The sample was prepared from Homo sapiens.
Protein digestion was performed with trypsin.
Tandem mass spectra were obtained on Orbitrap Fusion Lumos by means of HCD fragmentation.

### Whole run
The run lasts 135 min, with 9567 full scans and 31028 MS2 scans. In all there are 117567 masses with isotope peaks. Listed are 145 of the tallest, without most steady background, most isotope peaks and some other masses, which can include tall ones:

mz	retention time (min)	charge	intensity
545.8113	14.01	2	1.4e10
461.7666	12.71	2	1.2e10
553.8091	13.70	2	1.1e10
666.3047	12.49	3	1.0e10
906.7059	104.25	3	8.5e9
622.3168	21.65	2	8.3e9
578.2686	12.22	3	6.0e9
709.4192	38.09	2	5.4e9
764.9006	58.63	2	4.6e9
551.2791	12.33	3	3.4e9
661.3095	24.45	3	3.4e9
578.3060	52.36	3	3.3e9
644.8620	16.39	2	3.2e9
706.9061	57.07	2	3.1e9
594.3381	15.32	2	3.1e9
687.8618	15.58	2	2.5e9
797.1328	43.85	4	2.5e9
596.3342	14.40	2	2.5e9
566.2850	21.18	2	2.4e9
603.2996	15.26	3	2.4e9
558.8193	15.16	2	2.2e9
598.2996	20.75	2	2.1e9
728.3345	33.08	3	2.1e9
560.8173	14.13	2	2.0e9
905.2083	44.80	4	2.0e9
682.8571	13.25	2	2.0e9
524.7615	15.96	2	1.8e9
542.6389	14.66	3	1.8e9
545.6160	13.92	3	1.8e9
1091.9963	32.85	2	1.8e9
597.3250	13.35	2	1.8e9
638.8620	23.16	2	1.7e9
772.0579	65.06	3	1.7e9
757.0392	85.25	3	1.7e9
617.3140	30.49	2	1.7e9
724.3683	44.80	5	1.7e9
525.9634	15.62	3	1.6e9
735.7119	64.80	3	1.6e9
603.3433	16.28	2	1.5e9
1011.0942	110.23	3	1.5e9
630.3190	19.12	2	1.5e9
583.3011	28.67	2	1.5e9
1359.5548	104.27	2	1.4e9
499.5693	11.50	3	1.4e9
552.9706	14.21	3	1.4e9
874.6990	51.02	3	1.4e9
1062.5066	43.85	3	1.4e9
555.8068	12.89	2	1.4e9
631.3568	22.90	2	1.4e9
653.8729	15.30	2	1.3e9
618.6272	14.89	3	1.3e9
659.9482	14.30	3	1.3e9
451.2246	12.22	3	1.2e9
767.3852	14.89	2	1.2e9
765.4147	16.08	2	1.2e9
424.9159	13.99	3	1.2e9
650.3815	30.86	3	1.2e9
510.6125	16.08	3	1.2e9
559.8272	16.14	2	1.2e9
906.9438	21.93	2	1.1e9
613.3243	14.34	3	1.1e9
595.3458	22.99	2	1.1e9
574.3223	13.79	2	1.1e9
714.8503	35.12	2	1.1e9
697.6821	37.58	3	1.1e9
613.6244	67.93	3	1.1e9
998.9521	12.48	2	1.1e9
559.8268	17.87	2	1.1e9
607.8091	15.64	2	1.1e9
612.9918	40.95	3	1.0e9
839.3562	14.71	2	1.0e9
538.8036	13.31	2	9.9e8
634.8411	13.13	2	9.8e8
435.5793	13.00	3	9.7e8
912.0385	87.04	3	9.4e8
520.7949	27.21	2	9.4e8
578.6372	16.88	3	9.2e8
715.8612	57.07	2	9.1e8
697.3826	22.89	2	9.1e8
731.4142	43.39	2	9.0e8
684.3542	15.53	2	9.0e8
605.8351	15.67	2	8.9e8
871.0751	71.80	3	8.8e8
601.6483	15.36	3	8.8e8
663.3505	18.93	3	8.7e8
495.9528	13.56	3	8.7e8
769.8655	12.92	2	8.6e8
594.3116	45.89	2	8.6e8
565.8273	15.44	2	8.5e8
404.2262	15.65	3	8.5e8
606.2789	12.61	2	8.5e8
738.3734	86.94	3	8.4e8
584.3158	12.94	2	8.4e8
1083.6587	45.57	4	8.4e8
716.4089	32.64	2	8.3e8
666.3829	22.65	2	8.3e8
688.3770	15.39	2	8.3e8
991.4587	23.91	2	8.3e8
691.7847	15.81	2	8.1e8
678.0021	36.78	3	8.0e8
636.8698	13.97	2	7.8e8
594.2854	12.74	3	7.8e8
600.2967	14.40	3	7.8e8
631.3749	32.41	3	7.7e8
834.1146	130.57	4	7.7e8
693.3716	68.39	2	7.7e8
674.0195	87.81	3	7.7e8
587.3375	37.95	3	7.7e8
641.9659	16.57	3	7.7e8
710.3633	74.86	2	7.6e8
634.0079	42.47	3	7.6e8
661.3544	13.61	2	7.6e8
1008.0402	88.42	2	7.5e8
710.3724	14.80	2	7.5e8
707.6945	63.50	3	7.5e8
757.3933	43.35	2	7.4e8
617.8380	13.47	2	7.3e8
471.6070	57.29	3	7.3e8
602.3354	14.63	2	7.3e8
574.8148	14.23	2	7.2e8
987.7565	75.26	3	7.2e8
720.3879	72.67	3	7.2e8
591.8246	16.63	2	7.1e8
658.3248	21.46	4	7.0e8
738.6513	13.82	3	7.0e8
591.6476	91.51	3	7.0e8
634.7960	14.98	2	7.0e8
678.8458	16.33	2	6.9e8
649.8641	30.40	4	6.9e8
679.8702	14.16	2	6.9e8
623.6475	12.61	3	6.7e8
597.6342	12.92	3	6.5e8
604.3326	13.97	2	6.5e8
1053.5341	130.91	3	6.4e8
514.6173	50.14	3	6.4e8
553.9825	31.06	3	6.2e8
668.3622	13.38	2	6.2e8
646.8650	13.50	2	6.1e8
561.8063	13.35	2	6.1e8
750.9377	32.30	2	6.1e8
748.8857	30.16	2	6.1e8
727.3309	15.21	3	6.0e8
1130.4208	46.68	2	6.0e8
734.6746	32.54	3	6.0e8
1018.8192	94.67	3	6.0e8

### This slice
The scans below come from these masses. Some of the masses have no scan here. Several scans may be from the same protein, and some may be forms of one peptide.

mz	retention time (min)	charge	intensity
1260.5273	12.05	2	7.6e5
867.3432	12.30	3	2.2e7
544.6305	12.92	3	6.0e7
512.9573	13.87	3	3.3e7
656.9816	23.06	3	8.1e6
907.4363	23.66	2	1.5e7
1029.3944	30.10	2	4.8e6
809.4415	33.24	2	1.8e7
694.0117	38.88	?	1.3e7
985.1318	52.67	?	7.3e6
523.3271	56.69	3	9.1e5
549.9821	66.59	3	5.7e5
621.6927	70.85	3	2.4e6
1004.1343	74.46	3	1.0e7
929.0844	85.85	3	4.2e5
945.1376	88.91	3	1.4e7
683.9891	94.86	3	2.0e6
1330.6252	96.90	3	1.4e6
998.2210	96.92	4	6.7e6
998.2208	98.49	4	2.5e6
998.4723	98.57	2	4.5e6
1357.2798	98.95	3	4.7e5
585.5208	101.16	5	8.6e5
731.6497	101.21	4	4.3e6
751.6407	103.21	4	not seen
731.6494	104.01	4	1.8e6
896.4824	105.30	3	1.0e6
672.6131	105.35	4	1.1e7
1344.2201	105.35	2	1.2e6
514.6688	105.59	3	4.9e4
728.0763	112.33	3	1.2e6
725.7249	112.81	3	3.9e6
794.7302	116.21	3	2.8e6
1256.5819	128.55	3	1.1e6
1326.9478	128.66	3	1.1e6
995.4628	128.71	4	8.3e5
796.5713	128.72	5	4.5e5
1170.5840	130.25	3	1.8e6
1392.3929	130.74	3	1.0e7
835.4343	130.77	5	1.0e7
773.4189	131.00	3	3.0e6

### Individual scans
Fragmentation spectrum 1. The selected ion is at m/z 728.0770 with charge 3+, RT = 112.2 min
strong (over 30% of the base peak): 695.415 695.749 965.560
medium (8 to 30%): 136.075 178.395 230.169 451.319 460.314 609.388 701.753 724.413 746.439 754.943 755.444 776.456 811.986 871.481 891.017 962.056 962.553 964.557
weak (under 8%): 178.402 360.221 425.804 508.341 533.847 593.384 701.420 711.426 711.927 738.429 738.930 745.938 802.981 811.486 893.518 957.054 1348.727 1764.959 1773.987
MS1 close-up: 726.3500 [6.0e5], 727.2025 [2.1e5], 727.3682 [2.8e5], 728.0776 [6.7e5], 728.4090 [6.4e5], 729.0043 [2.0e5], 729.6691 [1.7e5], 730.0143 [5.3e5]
Plausible peptides: {"(+304.21)-K(+304.21)LS(+79.97)FFFDGTK(+304.21)": "98%"}
Peak labels:
  425.804 b2^2
  451.319 y1
  460.314 b3-98^2
  533.847 b4-98^2
  609.388 y3
  695.415 precursor-98^3
  724.413 y4
  738.429 b7-98^2
  738.930 b7-98^2 13C
  871.481 y5

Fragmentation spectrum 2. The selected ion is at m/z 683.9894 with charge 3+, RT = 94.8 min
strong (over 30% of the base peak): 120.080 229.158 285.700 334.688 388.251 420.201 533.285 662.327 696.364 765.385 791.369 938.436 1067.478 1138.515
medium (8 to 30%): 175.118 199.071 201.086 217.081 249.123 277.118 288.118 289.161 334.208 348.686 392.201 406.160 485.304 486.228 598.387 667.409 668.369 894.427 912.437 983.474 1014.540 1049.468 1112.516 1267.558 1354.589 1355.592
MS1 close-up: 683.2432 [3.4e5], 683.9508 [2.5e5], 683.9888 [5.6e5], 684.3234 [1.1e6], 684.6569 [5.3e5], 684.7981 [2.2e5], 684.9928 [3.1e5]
Plausible peptides: {"(+304.21)-T(+79.97)PLSEAEFEEIMNR": "99%"}
Peak labels:
  120.080 Imm-F
  175.118 y1
  199.071 int(SE-18)
  201.086 int(EA)
  217.081 int(SE)
  249.123 int(EF-28)
  277.118 int(EF)
  288.118 int(SEA)
  289.161 y2
  406.160 int(EFE)
  420.201 y3
  485.304 b2-98
  486.228 b1
  533.285 y4
  598.387 b3-98
  662.327 y5
  668.369 a3
  696.364 b3
  765.385 b4-18
  791.369 y6
  894.427 b5-18
  912.437 b5
  938.436 y7
  983.474 b6
  1014.540 b7-98
  1049.468 y8-18
  1067.478 y8
  1112.516 b7
  1138.515 y9
  1267.558 y10
  1354.589 y11
  1355.592 y11 13C

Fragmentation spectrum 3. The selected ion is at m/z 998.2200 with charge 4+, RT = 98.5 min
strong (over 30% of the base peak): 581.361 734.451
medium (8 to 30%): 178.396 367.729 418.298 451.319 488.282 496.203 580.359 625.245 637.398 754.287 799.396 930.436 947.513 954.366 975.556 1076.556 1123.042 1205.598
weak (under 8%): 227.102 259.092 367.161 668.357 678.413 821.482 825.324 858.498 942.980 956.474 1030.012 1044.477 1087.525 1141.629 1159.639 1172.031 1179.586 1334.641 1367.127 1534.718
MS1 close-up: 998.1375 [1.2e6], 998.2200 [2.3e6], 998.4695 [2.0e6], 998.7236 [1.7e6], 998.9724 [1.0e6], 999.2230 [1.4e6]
Plausible peptides: {"(+304.21)-LYPPGDEEEAELADSSGLYHEGS(+79.97)PSPGSPWK(+304.21)": "80%", "(+304.21)-LYPPGDEEEAELADSSGLYHEGSPS(+79.97)PGSPWK(+304.21)": "5%", "(+304.21)-LYPPGDEEEAELADS(+79.97)SGLYHEGSPSPGSPWK(+304.21)": "5%", "(+304.21)-LYPPGDEEEAELADSS(+79.97)GLYHEGSPSPGSPWK(+304.21)": "5%"}
The doubt is over which residue is modified.
Peak labels, assuming the first:
  259.092 int(EE)
  367.161 int(PPGD)
  367.729 y3^2
  418.298 b1
  451.319 y1
  488.282 y6^2
  496.203 int(PPGDE)
  581.361 b2
  625.245 int(PPGDEE)
  637.398 y2
  678.413 b3
  734.451 y3
  821.482 y4
  942.980 y15-98^2
  947.513 b6
  975.556 y6
  1030.012 y17-98^2
  1076.556 b7
  1087.525 y18-98^2
  1123.042 y19-98^2
  1141.629 y8-18
  1159.639 y8
  1172.031 y19^2
  1179.586 y20-98^2
  1205.598 b8
  1334.641 b9
  1367.127 b23-98^2
  1534.718 b11

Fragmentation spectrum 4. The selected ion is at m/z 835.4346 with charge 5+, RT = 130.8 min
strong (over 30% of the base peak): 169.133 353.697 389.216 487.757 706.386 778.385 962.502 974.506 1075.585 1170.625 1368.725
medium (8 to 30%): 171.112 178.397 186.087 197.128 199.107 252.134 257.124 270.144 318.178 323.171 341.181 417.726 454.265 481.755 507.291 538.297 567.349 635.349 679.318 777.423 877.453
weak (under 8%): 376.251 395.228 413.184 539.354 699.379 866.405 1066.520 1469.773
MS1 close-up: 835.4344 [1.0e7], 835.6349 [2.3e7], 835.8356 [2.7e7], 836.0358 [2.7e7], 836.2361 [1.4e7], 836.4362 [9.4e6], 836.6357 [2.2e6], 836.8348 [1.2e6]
Plausible peptides: {"(+304.21)-AMQAAGQIPAT(+79.97)ALLPTMTPDGLAVTPTPVPVVGSQMTR": "50%", "(+304.21)-AMQAAGQIPATALLPTMT(+79.97)PDGLAVTPTPVPVVGSQMTR": "25%", "(+304.21)-AMQAAGQIPATALLPT(+79.97)MTPDGLAVTPTPVPVVGSQMTR": "5%", "(+304.21)-AMQAAGQIPATALLPTMTPDGLAVT(+79.97)PTPVPVVGSQMTR": "5%"}
The doubt is over which residue is modified.
Peak labels, assuming the first:
  169.133 int(PV-28)
  171.112 int(GL)
  186.087 int(GQ)
  197.128 int(PV)
  199.107 int(PT)
  257.124 int(AGQ)
  376.251 b1
  395.228 int(PTPV)
  487.757 y9^2
  507.291 b2
  635.349 b3
  679.318 y6
  706.386 b4
  777.423 b5
  778.385 y7
  877.453 y8
  962.502 b7
  974.506 y9
  1075.585 b8
  1170.625 y11
  1368.725 y13
  1469.773 y14

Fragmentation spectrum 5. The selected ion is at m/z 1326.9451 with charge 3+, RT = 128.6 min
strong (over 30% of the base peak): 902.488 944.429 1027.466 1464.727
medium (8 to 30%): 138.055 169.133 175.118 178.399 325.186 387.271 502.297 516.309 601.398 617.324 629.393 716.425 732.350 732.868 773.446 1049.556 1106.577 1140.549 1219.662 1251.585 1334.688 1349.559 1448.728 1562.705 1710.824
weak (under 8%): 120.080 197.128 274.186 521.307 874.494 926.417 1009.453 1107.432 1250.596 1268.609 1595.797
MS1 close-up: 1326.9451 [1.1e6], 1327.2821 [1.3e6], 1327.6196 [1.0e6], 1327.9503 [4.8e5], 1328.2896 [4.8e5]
Plausible peptides: {"(+304.21)-PNISGEFGLDNFDSQFTNEPVQLT(+79.97)PDDDDIVR": "99%"}
Peak labels:
  120.080 Imm-F
  169.133 int(PV-28)
  175.118 y1
  197.128 int(PV)
  274.186 y2
  325.186 int(PVQ)
  387.271 y3
  502.297 y4
  516.309 b2
  601.398 a3
  617.324 y5
  629.393 b3
  716.425 b4
  732.350 y6
  732.868 y13-98^2
  773.446 b5
  874.494 a6
  902.488 b6
  926.417 y8-18
  944.429 y8
  1027.466 y17^2
  1049.556 b7
  1106.577 b8
  1107.432 y9-18
  1140.549 y10-98
  1219.662 b9
  1268.609 y11-98
  1334.688 b10
  1349.559 y11-17
  1448.728 b11
  1464.727 y13-98
  1562.705 y13
  1595.797 b12
  1710.824 b13

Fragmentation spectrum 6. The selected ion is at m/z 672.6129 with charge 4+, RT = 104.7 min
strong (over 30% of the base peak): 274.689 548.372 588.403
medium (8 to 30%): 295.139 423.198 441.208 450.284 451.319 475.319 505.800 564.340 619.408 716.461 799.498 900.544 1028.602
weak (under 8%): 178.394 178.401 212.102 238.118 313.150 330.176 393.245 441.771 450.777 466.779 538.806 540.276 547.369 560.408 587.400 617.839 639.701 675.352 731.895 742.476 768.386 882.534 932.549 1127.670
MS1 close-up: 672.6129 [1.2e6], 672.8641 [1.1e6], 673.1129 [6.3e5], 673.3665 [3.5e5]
Plausible peptides: {"(+304.21)-GLLPGGTQVLDGTSGFS(+79.97)PAPK(+304.21)": "99%"}
Peak labels:
  212.102 int(PGG)
  274.689 y2^2
  313.150 int(PGGT)
  393.245 y5-98^2
  441.208 int(PGGTQ)
  451.319 y1
  466.779 y6-98^2
  475.319 b2
  538.806 y8-98^2
  540.276 int(PGGTQV)
  548.372 y2
  560.408 a3
  588.403 b3
  617.839 y10-98^2
  619.408 y3
  675.352 y11-98^2
  716.461 y4
  731.895 y12-98^2
  742.476 b5
  799.498 b6
  882.534 b7-18
  900.544 b7
  932.549 y6-98
  1028.602 b8
  1127.670 b9

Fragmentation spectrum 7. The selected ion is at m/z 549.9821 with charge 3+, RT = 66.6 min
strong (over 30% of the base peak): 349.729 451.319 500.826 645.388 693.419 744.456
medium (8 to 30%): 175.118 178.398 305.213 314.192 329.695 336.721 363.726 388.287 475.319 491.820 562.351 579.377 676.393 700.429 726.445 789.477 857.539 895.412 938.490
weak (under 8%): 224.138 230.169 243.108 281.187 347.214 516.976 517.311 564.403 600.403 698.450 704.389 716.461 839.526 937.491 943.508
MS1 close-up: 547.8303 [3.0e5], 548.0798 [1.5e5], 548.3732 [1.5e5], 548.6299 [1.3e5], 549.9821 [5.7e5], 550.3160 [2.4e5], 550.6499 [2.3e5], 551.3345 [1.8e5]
Plausible peptides: {"(+304.21)-GLTS(+79.97)VINQK(+304.21)": "75%", "(+304.21)-GLT(+79.97)SVINQK(+304.21)": "20%"}
The doubt is over which residue is modified.
Peak labels, assuming the first:
  243.108 int(NQ)
  305.213 cleaved tag
  347.214 y3^2
  451.319 y1
  475.319 b2
  562.351 y2-17
  579.377 y2
  645.388 b4-98
  676.393 y3-17
  693.419 y3
  744.456 b5-98
  789.477 y4-17
  857.539 b6-98

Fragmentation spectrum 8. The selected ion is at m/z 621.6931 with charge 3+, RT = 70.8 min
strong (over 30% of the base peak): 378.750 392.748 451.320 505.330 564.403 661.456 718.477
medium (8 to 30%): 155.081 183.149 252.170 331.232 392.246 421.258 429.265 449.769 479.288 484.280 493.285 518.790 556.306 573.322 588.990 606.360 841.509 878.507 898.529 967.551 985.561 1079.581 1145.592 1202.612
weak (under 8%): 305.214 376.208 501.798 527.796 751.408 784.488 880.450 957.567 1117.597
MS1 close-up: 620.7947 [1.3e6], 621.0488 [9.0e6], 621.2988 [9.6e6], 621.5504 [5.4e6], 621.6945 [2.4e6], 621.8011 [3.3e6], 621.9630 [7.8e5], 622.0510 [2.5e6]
Plausible peptides: no peptide assigned

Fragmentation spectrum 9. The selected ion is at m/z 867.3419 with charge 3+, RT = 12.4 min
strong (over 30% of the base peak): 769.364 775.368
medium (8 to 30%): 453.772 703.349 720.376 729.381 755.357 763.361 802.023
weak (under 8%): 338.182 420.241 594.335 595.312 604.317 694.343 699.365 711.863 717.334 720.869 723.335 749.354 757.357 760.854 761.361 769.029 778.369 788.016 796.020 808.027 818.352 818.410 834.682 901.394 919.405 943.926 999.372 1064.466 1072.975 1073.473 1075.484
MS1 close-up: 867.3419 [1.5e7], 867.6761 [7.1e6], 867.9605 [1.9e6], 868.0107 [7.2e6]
Plausible peptides: {"(+304.21)-DNS(+79.97)NS(+79.97)DS(+79.97)EGEDRRPAGPPR": "85%"}
Peak labels:
  420.241 b1
  453.772 y8^2
  594.335 y6
  595.312 y11-18^2
  604.317 y11^2
  703.349 y13-98^2
  760.854 y14-98^2
  834.682 precursor-98^3
  901.394 y16-98^2
  999.372 b6-98

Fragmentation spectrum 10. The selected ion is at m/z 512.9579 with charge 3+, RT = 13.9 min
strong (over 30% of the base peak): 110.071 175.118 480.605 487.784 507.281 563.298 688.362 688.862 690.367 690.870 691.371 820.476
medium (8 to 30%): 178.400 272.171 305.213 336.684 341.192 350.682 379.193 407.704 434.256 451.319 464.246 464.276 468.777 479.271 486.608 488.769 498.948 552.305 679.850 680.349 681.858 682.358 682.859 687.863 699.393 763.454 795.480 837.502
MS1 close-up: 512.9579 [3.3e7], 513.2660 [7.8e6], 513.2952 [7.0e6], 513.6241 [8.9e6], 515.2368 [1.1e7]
Plausible peptides: {"(+304.21)-EEHGGLIRS(-18.01)PR": "90%"}
Peak labels:
  110.071 Imm-H
  175.118 y1
  272.171 y2
  305.213 cleaved tag
  341.192 y3
  350.682 b3^2
  379.193 b4^2
  407.704 b5^2
  434.256 b1
  464.246 b6^2
  479.271 y9-17^2
  487.784 y9^2
  507.281 precursor-17^3
  552.305 y10^2
  563.298 b2
  763.454 y7-17
  820.476 y8-17
  837.502 y8

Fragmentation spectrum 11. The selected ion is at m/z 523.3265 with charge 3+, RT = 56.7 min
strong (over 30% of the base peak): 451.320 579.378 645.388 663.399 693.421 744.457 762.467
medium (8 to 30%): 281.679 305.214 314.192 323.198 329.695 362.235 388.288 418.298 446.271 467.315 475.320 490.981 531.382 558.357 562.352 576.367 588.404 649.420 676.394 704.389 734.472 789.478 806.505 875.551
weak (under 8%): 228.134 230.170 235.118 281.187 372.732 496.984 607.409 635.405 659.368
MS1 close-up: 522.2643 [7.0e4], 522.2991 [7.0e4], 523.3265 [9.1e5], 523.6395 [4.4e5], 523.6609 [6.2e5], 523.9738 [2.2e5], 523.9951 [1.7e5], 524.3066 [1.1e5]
Plausible peptides: {"(+304.21)-GLTSVINQK(+304.21)": "99%"}
Peak labels:
  228.134 int(IN)
  281.679 y2-17^2
  305.214 cleaved tag
  362.235 b1
  451.320 y1
  475.320 b2
  558.357 b3-18
  562.352 y2-17
  576.367 b3
  579.378 y2
  635.405 a4
  645.388 b4-18
  663.399 b4
  676.394 y3-17
  693.421 y3
  734.472 a5
  744.457 b5-18
  762.467 b5
  789.478 y4-17
  806.505 y4
  875.551 b6

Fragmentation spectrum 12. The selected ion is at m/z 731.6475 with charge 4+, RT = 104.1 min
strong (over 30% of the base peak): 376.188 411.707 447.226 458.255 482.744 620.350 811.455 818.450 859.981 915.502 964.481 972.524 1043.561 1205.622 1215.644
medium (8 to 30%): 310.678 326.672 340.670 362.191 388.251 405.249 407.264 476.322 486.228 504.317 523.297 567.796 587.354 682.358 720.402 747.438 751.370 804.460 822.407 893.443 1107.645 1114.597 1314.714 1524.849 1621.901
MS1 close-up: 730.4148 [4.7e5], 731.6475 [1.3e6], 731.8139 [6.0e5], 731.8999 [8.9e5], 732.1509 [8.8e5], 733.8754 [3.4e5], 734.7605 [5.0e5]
Plausible peptides: {"(+304.21)-T(+79.97)PPAAAALGAPPPLVTAAGPPTPPGPPR": "99%"}
Peak labels:
  310.678 y6^2
  405.249 int(PPPL)
  407.264 int(PPLV)
  458.255 y9^2
  486.228 b1
  504.317 int(PPPLV)
  523.297 y5
  620.350 y6
  751.370 b4
  811.455 y17^2
  818.450 y8
  822.407 b5
  859.981 y18^2
  893.443 b6
  915.502 y9
  964.481 b7
  972.524 y10
  1043.561 y11
  1107.645 b10-98
  1114.597 y12
  1205.622 b10
  1215.644 y13
  1314.714 y14
  1524.849 y16
  1621.901 y17

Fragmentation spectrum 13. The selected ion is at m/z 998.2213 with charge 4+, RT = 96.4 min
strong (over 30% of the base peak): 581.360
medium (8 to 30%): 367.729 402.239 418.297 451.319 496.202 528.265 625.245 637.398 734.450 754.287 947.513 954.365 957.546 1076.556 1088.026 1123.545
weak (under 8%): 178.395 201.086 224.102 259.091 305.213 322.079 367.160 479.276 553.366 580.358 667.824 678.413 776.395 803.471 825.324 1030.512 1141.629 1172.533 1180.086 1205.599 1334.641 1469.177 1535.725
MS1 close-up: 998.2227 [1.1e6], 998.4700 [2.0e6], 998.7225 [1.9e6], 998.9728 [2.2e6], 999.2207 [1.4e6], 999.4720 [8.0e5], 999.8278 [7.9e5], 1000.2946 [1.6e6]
Plausible peptides: {"(+304.21)-LYPPGDEEEAELADSSGLYHEGSPSPGS(+79.97)PWK(+304.21)": "90%"}
Peak labels:
  201.086 int(EA)
  259.091 int(EE)
  305.213 cleaved tag
  322.079 int(PGS(+79.97))
  367.160 int(PPGD)
  367.729 y3^2
  402.239 y4-98^2
  418.297 b1
  451.319 y1
  479.276 y6-98^2
  496.202 int(PPGDE)
  528.265 y6^2
  553.366 a2
  581.360 b2
  625.245 int(PPGDEE)
  637.398 y2
  678.413 b3
  734.450 y3
  776.395 y12-98^2
  803.471 y4-98
  947.513 b6
  957.546 y6-98
  1076.556 b7
  1141.629 y8-98
  1205.599 b8
  1334.641 b9

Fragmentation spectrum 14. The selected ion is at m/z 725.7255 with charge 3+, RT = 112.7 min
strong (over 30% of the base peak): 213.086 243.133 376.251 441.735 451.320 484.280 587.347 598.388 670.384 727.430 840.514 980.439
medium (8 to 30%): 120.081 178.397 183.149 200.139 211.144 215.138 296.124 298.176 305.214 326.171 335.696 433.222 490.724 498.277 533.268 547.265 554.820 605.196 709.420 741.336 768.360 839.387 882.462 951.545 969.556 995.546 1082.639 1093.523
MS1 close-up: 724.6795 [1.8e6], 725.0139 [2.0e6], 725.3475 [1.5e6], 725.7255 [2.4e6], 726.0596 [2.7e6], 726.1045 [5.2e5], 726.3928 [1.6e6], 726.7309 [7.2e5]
Plausible peptides: {"(+304.21)-APNT(+79.97)PDILEIEFK(+304.21)": "99%"}
Peak labels:
  120.081 Imm-F
  213.086 int(PD)
  215.138 int(LE-28)
  243.133 int(LE)
  305.214 cleaved tag
  326.171 int(PDI)
  376.251 b1
  451.320 y1
  587.347 b3
  598.388 y2
  605.196 int(PNT(+79.97)PD)
  670.384 b4-98
  709.420 y3-18
  727.430 y3
  768.360 b4
  840.514 y4
  882.462 b6-98
  951.545 y5-18
  969.556 y5
  980.439 b6
  995.546 b7-98
  1082.639 y6
  1093.523 b7

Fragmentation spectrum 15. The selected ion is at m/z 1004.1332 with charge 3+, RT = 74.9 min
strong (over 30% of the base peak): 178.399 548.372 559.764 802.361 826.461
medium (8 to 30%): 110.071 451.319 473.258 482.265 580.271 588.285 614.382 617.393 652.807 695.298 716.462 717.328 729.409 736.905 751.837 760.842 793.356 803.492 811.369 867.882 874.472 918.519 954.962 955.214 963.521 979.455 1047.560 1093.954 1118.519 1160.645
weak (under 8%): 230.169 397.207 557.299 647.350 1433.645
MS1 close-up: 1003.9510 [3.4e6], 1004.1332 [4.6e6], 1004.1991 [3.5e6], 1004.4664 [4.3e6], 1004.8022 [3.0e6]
Plausible peptides: {"(+304.21)-DHFGLEGDEESTMLEDSVS(+79.97)PK(+304.21)": "99%"}
Peak labels:
  110.071 Imm-H
  451.319 y1
  548.372 y2
  557.299 b2
  588.285 b8^2
  617.393 y3-98
  652.807 b9^2
  716.462 y4-98
  717.328 b10^2
  751.837 b11-18^2
  760.842 b11^2
  802.361 b12-18^2
  803.492 y5-98
  811.369 b12^2
  867.882 b13-18^2
  874.472 b5
  918.519 y6-98
  1047.560 y7-98
  1160.645 y8-98
  1433.645 b10

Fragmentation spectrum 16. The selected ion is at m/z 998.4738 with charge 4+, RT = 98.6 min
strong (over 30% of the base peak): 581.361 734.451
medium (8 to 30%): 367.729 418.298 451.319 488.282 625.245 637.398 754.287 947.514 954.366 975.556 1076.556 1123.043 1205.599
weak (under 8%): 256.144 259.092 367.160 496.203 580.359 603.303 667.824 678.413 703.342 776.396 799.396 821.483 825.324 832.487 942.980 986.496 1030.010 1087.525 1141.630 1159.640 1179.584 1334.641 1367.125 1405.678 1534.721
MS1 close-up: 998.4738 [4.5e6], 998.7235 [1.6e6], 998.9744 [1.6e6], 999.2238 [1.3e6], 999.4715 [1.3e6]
Plausible peptides: {"(+304.21)-LYPPGDEEEAELADSSGLYHEGS(+79.97)PSPGSPWK(+304.21) isolated at M+1": "80%", "(+304.21)-LYPPGDEEEAELADSSGLYHEGSPS(+79.97)PGSPWK(+304.21) isolated at M+1": "15%"}
The doubt is over which residue is modified.
Peak labels, assuming the first:
  259.092 int(EE)
  367.160 int(PPGD)
  367.729 y3^2
  418.298 b1
  451.319 y1
  488.282 y6^2
  496.203 int(PPGDE)
  581.361 b2
  625.245 int(PPGDEE)
  637.398 y2
  678.413 b3
  734.451 y3
  776.396 y12-98^2
  821.483 y4
  832.487 b5
  942.980 y15-98^2
  947.514 b6
  975.556 y6
  986.496 y16-98^2
  1030.010 y17-98^2
  1076.556 b7
  1087.525 y18-98^2
  1123.043 y19-98^2
  1141.630 y8-18
  1159.640 y8
  1179.584 y20-98^2
  1205.599 b8
  1334.641 b9
  1367.125 b23-98^2
  1405.678 b10
  1534.721 b11

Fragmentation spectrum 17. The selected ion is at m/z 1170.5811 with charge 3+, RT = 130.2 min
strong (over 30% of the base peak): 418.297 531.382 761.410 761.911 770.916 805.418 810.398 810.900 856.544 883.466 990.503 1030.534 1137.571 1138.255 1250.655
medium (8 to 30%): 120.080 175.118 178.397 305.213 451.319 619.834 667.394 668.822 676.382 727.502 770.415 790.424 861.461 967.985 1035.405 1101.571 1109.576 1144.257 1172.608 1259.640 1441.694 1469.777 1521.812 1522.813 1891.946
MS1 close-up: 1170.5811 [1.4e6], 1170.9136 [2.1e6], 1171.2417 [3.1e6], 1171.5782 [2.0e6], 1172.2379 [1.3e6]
Plausible peptides: {"(+304.21)-LLPVEPC(+57.02)DLTEGFDPSVPPRT(+79.97)PQEYLR": "90%"}
Peak labels:
  120.080 Imm-F
  175.118 y1
  305.213 cleaved tag
  418.297 b1
  531.382 b2
  619.834 y10-98^2
  668.822 y10^2
  727.502 b4
  761.410 y13-98^2
  761.911 y13-98^2 13C
  805.418 y6
  810.398 y13^2
  810.900 y13^2 13C
  856.544 b5
  1521.812 y13-98
  1522.813 y13-98 13C

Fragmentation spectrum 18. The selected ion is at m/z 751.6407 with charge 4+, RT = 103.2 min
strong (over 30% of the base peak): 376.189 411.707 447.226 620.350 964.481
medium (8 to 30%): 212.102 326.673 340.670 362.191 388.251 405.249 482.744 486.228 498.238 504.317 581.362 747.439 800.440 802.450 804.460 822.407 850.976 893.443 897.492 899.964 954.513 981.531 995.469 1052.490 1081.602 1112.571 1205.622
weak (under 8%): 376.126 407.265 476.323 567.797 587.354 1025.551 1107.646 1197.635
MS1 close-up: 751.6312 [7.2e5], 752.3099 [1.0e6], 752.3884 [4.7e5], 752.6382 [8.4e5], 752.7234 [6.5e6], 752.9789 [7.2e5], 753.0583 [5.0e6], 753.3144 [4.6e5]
Relative to scan 12, the neutral mass is about 79.97 Da heavier. Shared peaks include that scan's b1, b5, b6, b7, b10 and y6. Shifted by that mass, divided by the ion's charge: that scan's y9 to 995.469, y9^2 to 498.238, y10 to 1052.490, y18^2 to 899.964.
Plausible peptides: {"(+304.21)-T(+79.97)PPAAAALGAPPPLVTAAGPPT(+79.97)PPGPPR": "90%"}
Peak labels:
  376.126 int(PPT(+79.97))
  405.249 int(PPPL)
  407.265 int(PPLV)
  486.228 b1
  498.238 y9^2
  504.317 int(PPPLV)
  620.350 y6
  800.440 y8-98
  802.450 y17-98^2
  822.407 b5
  850.976 y18-98^2
  893.443 b6
  897.492 y9-98
  899.964 y18^2
  954.513 y10-98
  964.481 b7
  995.469 y9
  1025.551 y11-98
  1052.490 y10
  1107.646 b10-98
  1197.635 y13-98
  1205.622 b10

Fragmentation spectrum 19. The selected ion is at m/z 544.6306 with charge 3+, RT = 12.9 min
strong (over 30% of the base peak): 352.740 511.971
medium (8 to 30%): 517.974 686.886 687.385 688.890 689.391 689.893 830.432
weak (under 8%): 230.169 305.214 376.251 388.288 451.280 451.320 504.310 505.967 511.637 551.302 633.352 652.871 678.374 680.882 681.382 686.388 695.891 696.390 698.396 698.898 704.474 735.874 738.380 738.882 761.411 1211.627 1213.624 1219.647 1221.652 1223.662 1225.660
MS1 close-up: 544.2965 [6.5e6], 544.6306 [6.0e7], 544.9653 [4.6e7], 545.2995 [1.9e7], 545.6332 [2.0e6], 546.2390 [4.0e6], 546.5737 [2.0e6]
Plausible peptides: {"(+304.21)-AQEQS(+79.97)PRK(+304.21)": "99%"}
Peak labels:
  305.214 cleaved tag
  352.740 y3^2
  376.251 b1
  451.280 y5-98^2
  451.320 y1
  504.310 b2
  511.971 precursor-98^3
  633.352 b3
  704.474 y3
  761.411 b4
  830.432 b5-98

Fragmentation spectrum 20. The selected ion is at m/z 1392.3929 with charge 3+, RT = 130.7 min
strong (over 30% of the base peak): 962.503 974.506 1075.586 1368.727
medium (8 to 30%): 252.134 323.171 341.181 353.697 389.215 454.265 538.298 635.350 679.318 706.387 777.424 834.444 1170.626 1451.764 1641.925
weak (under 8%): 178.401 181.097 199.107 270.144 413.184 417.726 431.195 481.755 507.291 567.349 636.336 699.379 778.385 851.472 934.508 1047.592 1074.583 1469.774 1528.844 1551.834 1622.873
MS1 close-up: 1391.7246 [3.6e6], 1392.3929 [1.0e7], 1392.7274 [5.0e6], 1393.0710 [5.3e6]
Plausible peptides: {"(+304.21)-AMQAAGQIPATALLPTMT(+79.97)PDGLAVTPTPVPVVGSQMTR isolated at M+2": "60%", "(+304.21)-AMQAAGQIPATALLPT(+79.97)MTPDGLAVTPTPVPVVGSQMTR isolated at M+2": "15%", "(+304.21)-AMQAAGQIPATALLPTMTPDGLAVT(+79.97)PTPVPVVGSQMTR isolated at M+2": "10%"}
The doubt is over which residue is modified.
Peak labels, assuming the first:
  181.097 int(PT-18)
  199.107 int(PT)
  252.134 int(PAT-18)
  270.144 int(PAT)
  341.181 int(PATA)
  454.265 int(PATAL)
  507.291 b2
  567.349 int(PATALL)
  635.350 b3
  636.336 y12^2
  679.318 y6
  706.387 b4
  777.424 b5
  778.385 y7
  834.444 b6
  934.508 a7
  962.503 b7
  974.506 y9
  1047.592 a8
  1075.586 b8
  1170.626 y11
  1368.727 y13
  1451.764 y14-18
  1469.774 y14
  1528.844 b13
  1641.925 b14

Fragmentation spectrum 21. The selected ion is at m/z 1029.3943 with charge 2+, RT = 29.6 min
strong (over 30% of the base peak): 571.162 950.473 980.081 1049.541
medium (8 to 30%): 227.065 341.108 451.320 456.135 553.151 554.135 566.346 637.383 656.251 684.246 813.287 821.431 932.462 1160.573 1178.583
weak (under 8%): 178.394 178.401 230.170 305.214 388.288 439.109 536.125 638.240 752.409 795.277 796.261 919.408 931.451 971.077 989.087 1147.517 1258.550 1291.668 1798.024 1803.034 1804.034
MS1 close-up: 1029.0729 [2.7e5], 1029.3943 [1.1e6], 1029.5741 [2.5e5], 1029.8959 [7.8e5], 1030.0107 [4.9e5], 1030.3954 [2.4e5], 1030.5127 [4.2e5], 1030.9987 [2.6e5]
Plausible peptides: {"(+42.01)-S(+79.97)DNDDIEVES(+79.97)DADK(+304.21)": "99%"}
Peak labels:
  227.065 b2-98
  305.214 cleaved tag
  341.108 b3-98
  451.320 y1
  456.135 b4-98
  566.346 y2
  571.162 b5-98
  637.383 y3
  684.246 b6-98
  752.409 y4
  813.287 b7-98
  821.431 y5-98
  919.408 y5
  950.473 y6-98
  1049.541 y7-98
  1147.517 y7
  1178.583 y8-98
  1258.550 y8-18
  1291.668 y9-98

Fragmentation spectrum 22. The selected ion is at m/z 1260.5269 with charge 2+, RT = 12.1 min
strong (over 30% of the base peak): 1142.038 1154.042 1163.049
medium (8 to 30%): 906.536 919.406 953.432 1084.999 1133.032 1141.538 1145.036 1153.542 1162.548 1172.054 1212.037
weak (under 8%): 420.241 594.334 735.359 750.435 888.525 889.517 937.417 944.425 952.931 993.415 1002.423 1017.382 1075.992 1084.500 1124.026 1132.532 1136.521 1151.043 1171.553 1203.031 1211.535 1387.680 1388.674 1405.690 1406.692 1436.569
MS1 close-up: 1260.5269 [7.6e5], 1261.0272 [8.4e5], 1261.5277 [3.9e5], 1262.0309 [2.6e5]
Plausible peptides: {"(+304.21)-DNSNS(+79.97)DS(+79.97)EGEDRRPAGPPR": "80%", "(+304.21)-DNS(+79.97)NSDS(+79.97)EGEDRRPAGPPR": "10%"}
The doubt is over which residue is modified.
Peak labels, assuming the first:
  420.241 b1
  594.334 y6
  735.359 b4
  750.435 y7
  889.517 y8-17
  906.536 y8
  919.406 b6-98
  1017.382 b6
  1211.535 precursor-98^2
  1405.690 y13-98
  1406.692 y13-98 13C

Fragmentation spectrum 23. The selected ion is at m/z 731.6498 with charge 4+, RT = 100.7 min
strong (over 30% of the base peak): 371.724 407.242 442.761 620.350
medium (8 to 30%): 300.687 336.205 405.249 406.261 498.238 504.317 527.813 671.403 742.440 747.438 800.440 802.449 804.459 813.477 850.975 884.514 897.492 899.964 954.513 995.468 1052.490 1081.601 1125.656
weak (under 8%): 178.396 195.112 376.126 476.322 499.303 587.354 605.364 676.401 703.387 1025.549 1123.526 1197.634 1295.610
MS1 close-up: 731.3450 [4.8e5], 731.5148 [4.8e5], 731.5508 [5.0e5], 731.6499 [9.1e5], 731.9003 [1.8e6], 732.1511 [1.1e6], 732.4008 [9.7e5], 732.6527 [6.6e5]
Against scan 18, the neutral mass is about 79.96 Da lighter. Shared peaks include scan 18's y6, y9, y9^2, y10 and y18^2. Shifted by that mass: scan 18's b1 to 406.261, b5 to 742.440, b6 to 813.477, b7 to 884.514, b10 to 1125.656.
Plausible peptides: {"(+304.21)-TPPAAAALGAPPPLVTAAGPPT(+79.97)PPGPPR": "99%"}
Peak labels:
  195.112 int(PP)
  376.126 int(PPT(+79.97))
  405.249 int(PPPL)
  406.261 b1
  498.238 y9^2
  504.317 int(PPPLV)
  605.364 int(PPPLVT)
  620.350 y6
  671.403 b4
  703.387 y7-98
  742.440 b5
  800.440 y8-98
  802.449 y17-98^2
  813.477 b6
  850.975 y18-98^2
  884.514 b7
  897.492 y9-98
  899.964 y18^2
  954.513 y10-98
  995.468 y9
  1025.549 y11-98
  1052.490 y10
  1123.526 y11
  1125.656 b10
  1197.634 y13-98
  1295.610 y13

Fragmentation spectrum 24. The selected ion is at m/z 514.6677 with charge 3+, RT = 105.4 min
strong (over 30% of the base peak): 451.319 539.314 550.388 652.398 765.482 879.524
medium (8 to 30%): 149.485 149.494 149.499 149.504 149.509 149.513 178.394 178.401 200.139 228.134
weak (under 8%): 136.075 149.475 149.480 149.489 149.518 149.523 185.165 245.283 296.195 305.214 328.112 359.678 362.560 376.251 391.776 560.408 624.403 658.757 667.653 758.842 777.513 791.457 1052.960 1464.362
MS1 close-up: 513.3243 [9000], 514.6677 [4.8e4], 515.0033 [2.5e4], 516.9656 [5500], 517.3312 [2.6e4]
Plausible peptides: {"(+304.21)-AYILNLVK(+304.21)": "98%"}
Peak labels:
  136.075 Imm-Y
  200.139 int(LN-28)
  228.134 int(LN)
  305.214 cleaved tag
  376.251 b1
  451.319 y1
  539.314 b2
  550.388 y2
  624.403 a3
  652.398 b3
  765.482 b4
  777.513 y4
  879.524 b5

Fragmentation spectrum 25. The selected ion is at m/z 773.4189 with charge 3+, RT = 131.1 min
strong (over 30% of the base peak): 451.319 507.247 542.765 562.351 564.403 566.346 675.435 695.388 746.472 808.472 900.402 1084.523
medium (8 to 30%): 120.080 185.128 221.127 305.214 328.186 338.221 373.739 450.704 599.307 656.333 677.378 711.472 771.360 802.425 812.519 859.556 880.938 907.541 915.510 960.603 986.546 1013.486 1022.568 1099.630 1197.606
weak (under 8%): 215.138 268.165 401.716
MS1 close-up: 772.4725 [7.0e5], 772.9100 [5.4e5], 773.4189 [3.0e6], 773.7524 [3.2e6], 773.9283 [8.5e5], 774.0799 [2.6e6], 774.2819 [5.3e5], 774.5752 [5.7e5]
Plausible peptides: {"(+304.21)-S(+79.97)LADELALVDVLEDK(+304.21)": "99%"}
Peak labels:
  185.128 int(LA)
  305.214 cleaved tag
  328.186 int(LVD)
  451.319 y1
  566.346 y2
  656.333 b3
  677.378 y3-18
  695.388 y3
  771.360 b4
  802.425 b5-98
  808.472 y4
  900.402 b5
  907.541 y5
  915.510 b6-98
  986.546 b7-98
  1013.486 b6
  1022.568 y6
  1084.523 b7
  1099.630 b8-98
  1197.606 b8

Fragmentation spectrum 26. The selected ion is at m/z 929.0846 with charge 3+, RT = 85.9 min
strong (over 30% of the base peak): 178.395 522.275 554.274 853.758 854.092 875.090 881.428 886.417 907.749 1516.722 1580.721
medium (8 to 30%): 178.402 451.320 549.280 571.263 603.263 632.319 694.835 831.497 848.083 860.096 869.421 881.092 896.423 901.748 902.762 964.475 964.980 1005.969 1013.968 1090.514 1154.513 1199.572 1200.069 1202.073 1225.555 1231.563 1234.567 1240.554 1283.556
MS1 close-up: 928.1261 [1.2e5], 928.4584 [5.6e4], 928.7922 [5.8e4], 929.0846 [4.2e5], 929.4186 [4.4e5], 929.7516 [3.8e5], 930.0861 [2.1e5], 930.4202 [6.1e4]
Plausible peptides: {"(+304.21)-EM(+15.99)DTART(+79.97)PLSEAEFEEIM(+15.99)NR": "70%", "(+304.21)-EM(+15.99)DT(+79.97)ARTPLSEAEFEEIM(+15.99)NR": "20%"}
The doubt is over which residue is modified.
Peak labels, assuming the first:
  549.280 y4
  554.274 b7-98^2
  603.263 b7^2
  632.319 b3-64
  896.423 precursor-98^3
  907.749 precursor-64^3
  1090.514 y9-64
  1154.513 y9
  1283.556 y10
  1516.722 y13-64
  1580.721 y13

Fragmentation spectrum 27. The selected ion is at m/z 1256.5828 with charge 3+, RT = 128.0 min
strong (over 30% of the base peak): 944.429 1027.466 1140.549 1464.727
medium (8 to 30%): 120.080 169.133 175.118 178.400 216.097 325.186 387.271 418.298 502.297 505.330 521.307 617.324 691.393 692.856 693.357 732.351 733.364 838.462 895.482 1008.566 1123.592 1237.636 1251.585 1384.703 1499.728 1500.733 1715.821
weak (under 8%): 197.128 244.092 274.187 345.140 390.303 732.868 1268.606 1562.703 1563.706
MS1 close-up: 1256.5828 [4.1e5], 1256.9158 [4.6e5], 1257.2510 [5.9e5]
Relative to scan 5, the neutral mass is about 211.09 Da lighter. Shared peaks include that scan's y2, y3, y4, y5, y6, y8, y13 and y17^2. Moved by the same mass: that scan's b3 to 418.298 (b1 here), b4 to 505.330 (b2 here), b6 to 691.393 (b4 here), b7 to 838.462 (b5 here), b8 to 895.482 (b6 here).
Plausible peptides: {"(+304.21)-ISGEFGLDNFDSQFTNEPVQLT(+79.97)PDDDDIVR": "99%"}
Peak labels:
  120.080 Imm-F
  169.133 int(PV-28)
  175.118 y1
  197.128 int(PV)
  216.097 int(SQ)
  244.092 int(NE)
  274.187 y2
  325.186 int(PVQ)
  345.140 int(TNE)
  387.271 y3
  390.303 a1
  418.298 b1
  502.297 y4
  505.330 b2
  617.324 y5
  691.393 b4
  732.351 y6
  732.868 y13-98^2
  733.364 y13-98^2 13C
  838.462 b5
  895.482 b6
  944.429 y8
  1008.566 b7
  1027.466 y17^2
  1123.592 b8
  1140.549 y10-98
  1237.636 b9
  1268.606 y11-98
  1384.703 b10
  1464.727 y13-98
  1499.728 b11
  1500.733 b11 13C
  1562.703 y13
  1563.706 y13 13C

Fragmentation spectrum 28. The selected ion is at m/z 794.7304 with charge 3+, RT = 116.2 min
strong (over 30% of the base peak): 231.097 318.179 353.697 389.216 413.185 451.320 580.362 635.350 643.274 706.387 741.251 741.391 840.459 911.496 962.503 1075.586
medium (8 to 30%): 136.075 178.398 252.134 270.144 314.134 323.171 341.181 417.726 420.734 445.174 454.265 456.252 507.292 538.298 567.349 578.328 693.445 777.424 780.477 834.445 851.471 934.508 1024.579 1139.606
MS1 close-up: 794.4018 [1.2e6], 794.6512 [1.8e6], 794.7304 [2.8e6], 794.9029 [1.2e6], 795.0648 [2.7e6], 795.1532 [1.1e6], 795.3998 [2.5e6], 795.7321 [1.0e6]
Plausible peptides: {"(+304.21)-AMQAAGQIPATALLPTMT(+79.97)PD": "95%"}
Peak labels:
  231.097 y2
  252.134 int(PAT-18)
  270.144 int(PAT)
  314.134 y3-98
  341.181 int(PATA)
  445.174 y4-98
  454.265 int(PATAL)
  507.292 b2
  567.349 int(PATALL)
  635.350 b3
  643.274 y6-98
  706.387 b4
  741.251 y6
  777.424 b5
  834.445 b6
  934.508 a7
  962.503 b7
  1075.586 b8

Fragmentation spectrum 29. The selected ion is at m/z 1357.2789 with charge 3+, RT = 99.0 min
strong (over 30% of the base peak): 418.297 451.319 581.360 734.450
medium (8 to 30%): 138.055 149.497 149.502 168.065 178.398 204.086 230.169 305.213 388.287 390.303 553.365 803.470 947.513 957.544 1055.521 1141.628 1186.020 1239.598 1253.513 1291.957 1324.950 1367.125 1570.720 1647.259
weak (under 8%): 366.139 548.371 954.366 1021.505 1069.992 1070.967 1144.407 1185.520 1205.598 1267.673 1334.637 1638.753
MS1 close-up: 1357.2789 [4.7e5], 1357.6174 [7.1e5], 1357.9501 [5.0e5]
Against scan 13, the neutral mass is about 79.96 Da heavier. Recurring here: that scan's b1, b2, b6, b8, b9, y1 and y3.
Plausible peptides: {"(+304.21)-LYPPGDEEEAELADSSGLYHEGS(+79.97)PSPGS(+79.97)PWK(+304.21)": "60%", "(+304.21)-LYPPGDEEEAELADSS(+79.97)GLYHEGSPSPGS(+79.97)PWK(+304.21)": "15%", "(+304.21)-LYPPGDEEEAELADS(+79.97)SGLYHEGSPSPGS(+79.97)PWK(+304.21)": "10%"}
The doubt is over which residue is modified.
Peak labels, assuming the first:
  305.213 cleaved tag
  390.303 a1
  418.297 b1
  451.319 y1
  553.365 a2
  581.360 b2
  734.450 y3
  803.470 y4-98
  947.513 b6
  957.544 y6-98
  1055.521 y6
  1069.992 y17-98^2
  1141.628 y8-98
  1205.598 b8
  1239.598 y8
  1334.637 b9
  1367.125 b23-98^2

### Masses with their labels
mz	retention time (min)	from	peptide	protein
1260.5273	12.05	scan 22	(+304.21)-DNSNS(+79.97)DS(+79.97)EGEDRRPAGPPR (site uncertain)	NFATC2IP
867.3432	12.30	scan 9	(+304.21)-DNS(+79.97)NS(+79.97)DS(+79.97)EGEDRRPAGPPR	NFATC2IP
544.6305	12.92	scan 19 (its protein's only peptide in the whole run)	(+304.21)-AQEQS(+79.97)PRK(+304.21)	GLYR1 (rests on one peptide)
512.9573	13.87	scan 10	(+304.21)-EEHGGLIRS(-18.01)PR	U2AF2
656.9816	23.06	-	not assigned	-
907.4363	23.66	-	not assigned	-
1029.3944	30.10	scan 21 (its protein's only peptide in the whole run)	(+42.01)-S(+79.97)DNDDIEVES(+79.97)DADK(+304.21)	MAX (rests on one peptide)
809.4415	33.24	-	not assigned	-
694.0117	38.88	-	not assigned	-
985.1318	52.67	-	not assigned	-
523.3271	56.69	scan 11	(+304.21)-GLTSVINQK(+304.21)	LDHB
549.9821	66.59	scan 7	(+304.21)-GLTS(+79.97)VINQK(+304.21) (site uncertain)	LDHB
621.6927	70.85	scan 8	not assigned	-
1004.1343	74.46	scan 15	(+304.21)-DHFGLEGDEESTMLEDSVS(+79.97)PK(+304.21)	TLN1
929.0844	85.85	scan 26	(+304.21)-EM(+15.99)DTART(+79.97)PLSEAEFEEIM(+15.99)NR (site uncertain)	CPSF6
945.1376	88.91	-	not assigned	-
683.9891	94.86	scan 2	(+304.21)-T(+79.97)PLSEAEFEEIMNR	CPSF6
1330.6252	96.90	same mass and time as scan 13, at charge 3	(+304.21)-LYPPGDEEEAELADSSGLYHEGSPSPGS(+79.97)PWK(+304.21)	NFATC2IP
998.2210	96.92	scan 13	(+304.21)-LYPPGDEEEAELADSSGLYHEGSPSPGS(+79.97)PWK(+304.21)	NFATC2IP
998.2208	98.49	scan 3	(+304.21)-LYPPGDEEEAELADSSGLYHEGS(+79.97)PSPGSPWK(+304.21) (site uncertain)	NFATC2IP
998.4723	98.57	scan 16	(+304.21)-LYPPGDEEEAELADSSGLYHEGS(+79.97)PSPGSPWK(+304.21) isolated at M+1 (site uncertain)	NFATC2IP
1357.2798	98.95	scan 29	(+304.21)-LYPPGDEEEAELADSSGLYHEGS(+79.97)PSPGS(+79.97)PWK(+304.21) (site uncertain)	NFATC2IP
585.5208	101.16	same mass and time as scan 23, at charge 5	(+304.21)-TPPAAAALGAPPPLVTAAGPPT(+79.97)PPGPPR	FBRSL1
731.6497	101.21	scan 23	(+304.21)-TPPAAAALGAPPPLVTAAGPPT(+79.97)PPGPPR	FBRSL1
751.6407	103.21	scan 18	(+304.21)-T(+79.97)PPAAAALGAPPPLVTAAGPPT(+79.97)PPGPPR	FBRSL1
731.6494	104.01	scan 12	(+304.21)-T(+79.97)PPAAAALGAPPPLVTAAGPPTPPGPPR	FBRSL1
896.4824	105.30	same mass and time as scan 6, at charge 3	(+304.21)-GLLPGGTQVLDGTSGFS(+79.97)PAPK(+304.21)	CCNL2
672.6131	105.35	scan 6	(+304.21)-GLLPGGTQVLDGTSGFS(+79.97)PAPK(+304.21)	CCNL2
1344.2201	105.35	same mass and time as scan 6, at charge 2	(+304.21)-GLLPGGTQVLDGTSGFS(+79.97)PAPK(+304.21)	CCNL2
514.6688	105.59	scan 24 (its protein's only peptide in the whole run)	(+304.21)-AYILNLVK(+304.21)	CCT4 (rests on one peptide)
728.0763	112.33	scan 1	(+304.21)-K(+304.21)LS(+79.97)FFFDGTK(+304.21)	NFATC2IP
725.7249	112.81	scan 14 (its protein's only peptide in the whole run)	(+304.21)-APNT(+79.97)PDILEIEFK(+304.21)	ASS1 (rests on one peptide)
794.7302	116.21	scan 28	(+304.21)-AMQAAGQIPATALLPTMT(+79.97)PD	U2AF2
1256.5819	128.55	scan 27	(+304.21)-ISGEFGLDNFDSQFTNEPVQLT(+79.97)PDDDDIVR	PRKCI
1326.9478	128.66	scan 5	(+304.21)-PNISGEFGLDNFDSQFTNEPVQLT(+79.97)PDDDDIVR	PRKCI
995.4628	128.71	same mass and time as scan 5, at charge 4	(+304.21)-PNISGEFGLDNFDSQFTNEPVQLT(+79.97)PDDDDIVR	PRKCI
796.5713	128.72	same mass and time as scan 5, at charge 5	(+304.21)-PNISGEFGLDNFDSQFTNEPVQLT(+79.97)PDDDDIVR	PRKCI
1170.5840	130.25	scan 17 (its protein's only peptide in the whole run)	(+304.21)-LLPVEPC(+57.02)DLTEGFDPSVPPRT(+79.97)PQEYLR	GEMIN2 (rests on one peptide)
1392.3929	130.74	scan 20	(+304.21)-AMQAAGQIPATALLPTMT(+79.97)PDGLAVTPTPVPVVGSQMTR isolated at M+2 (site uncertain)	U2AF2
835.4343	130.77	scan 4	(+304.21)-AMQAAGQIPAT(+79.97)ALLPTMTPDGLAVTPTPVPVVGSQMTR (site uncertain)	U2AF2
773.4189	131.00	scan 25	(+304.21)-S(+79.97)LADELALVDVLEDK(+304.21)	LDHB

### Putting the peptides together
- Scans 1, 3, 9, 13, 16, 22 and 29: 3 peptides of NFATC2-interacting protein (NFATC2IP, Q8NCF5). These scans cover residues 86-104, 146-176 and 388-397 of its 419 residues.
- Scans 2 and 26: 2 peptides of Cleavage and polyadenylation specificity factor subunit 6 (CPSF6, Q16630). These scans cover residues 401-420 of its 551 residues.
- Scans 4, 10, 20 and 28: 3 peptides of Splicing factor U2AF 65 kDa subunit (U2AF2, P26368). These scans cover residues 71-81 and 109-146 of its 475 residues.
- Scans 5 and 27: 2 peptides of Protein kinase C iota type (PRKCI, P41743). These scans cover residues 541-572 of its 596 residues.
- Scans 7, 11 and 25: 2 peptides of L-lactate dehydrogenase B chain (LDHB, P07195). These scans cover residues 44-58 and 300-308 of its 334 residues.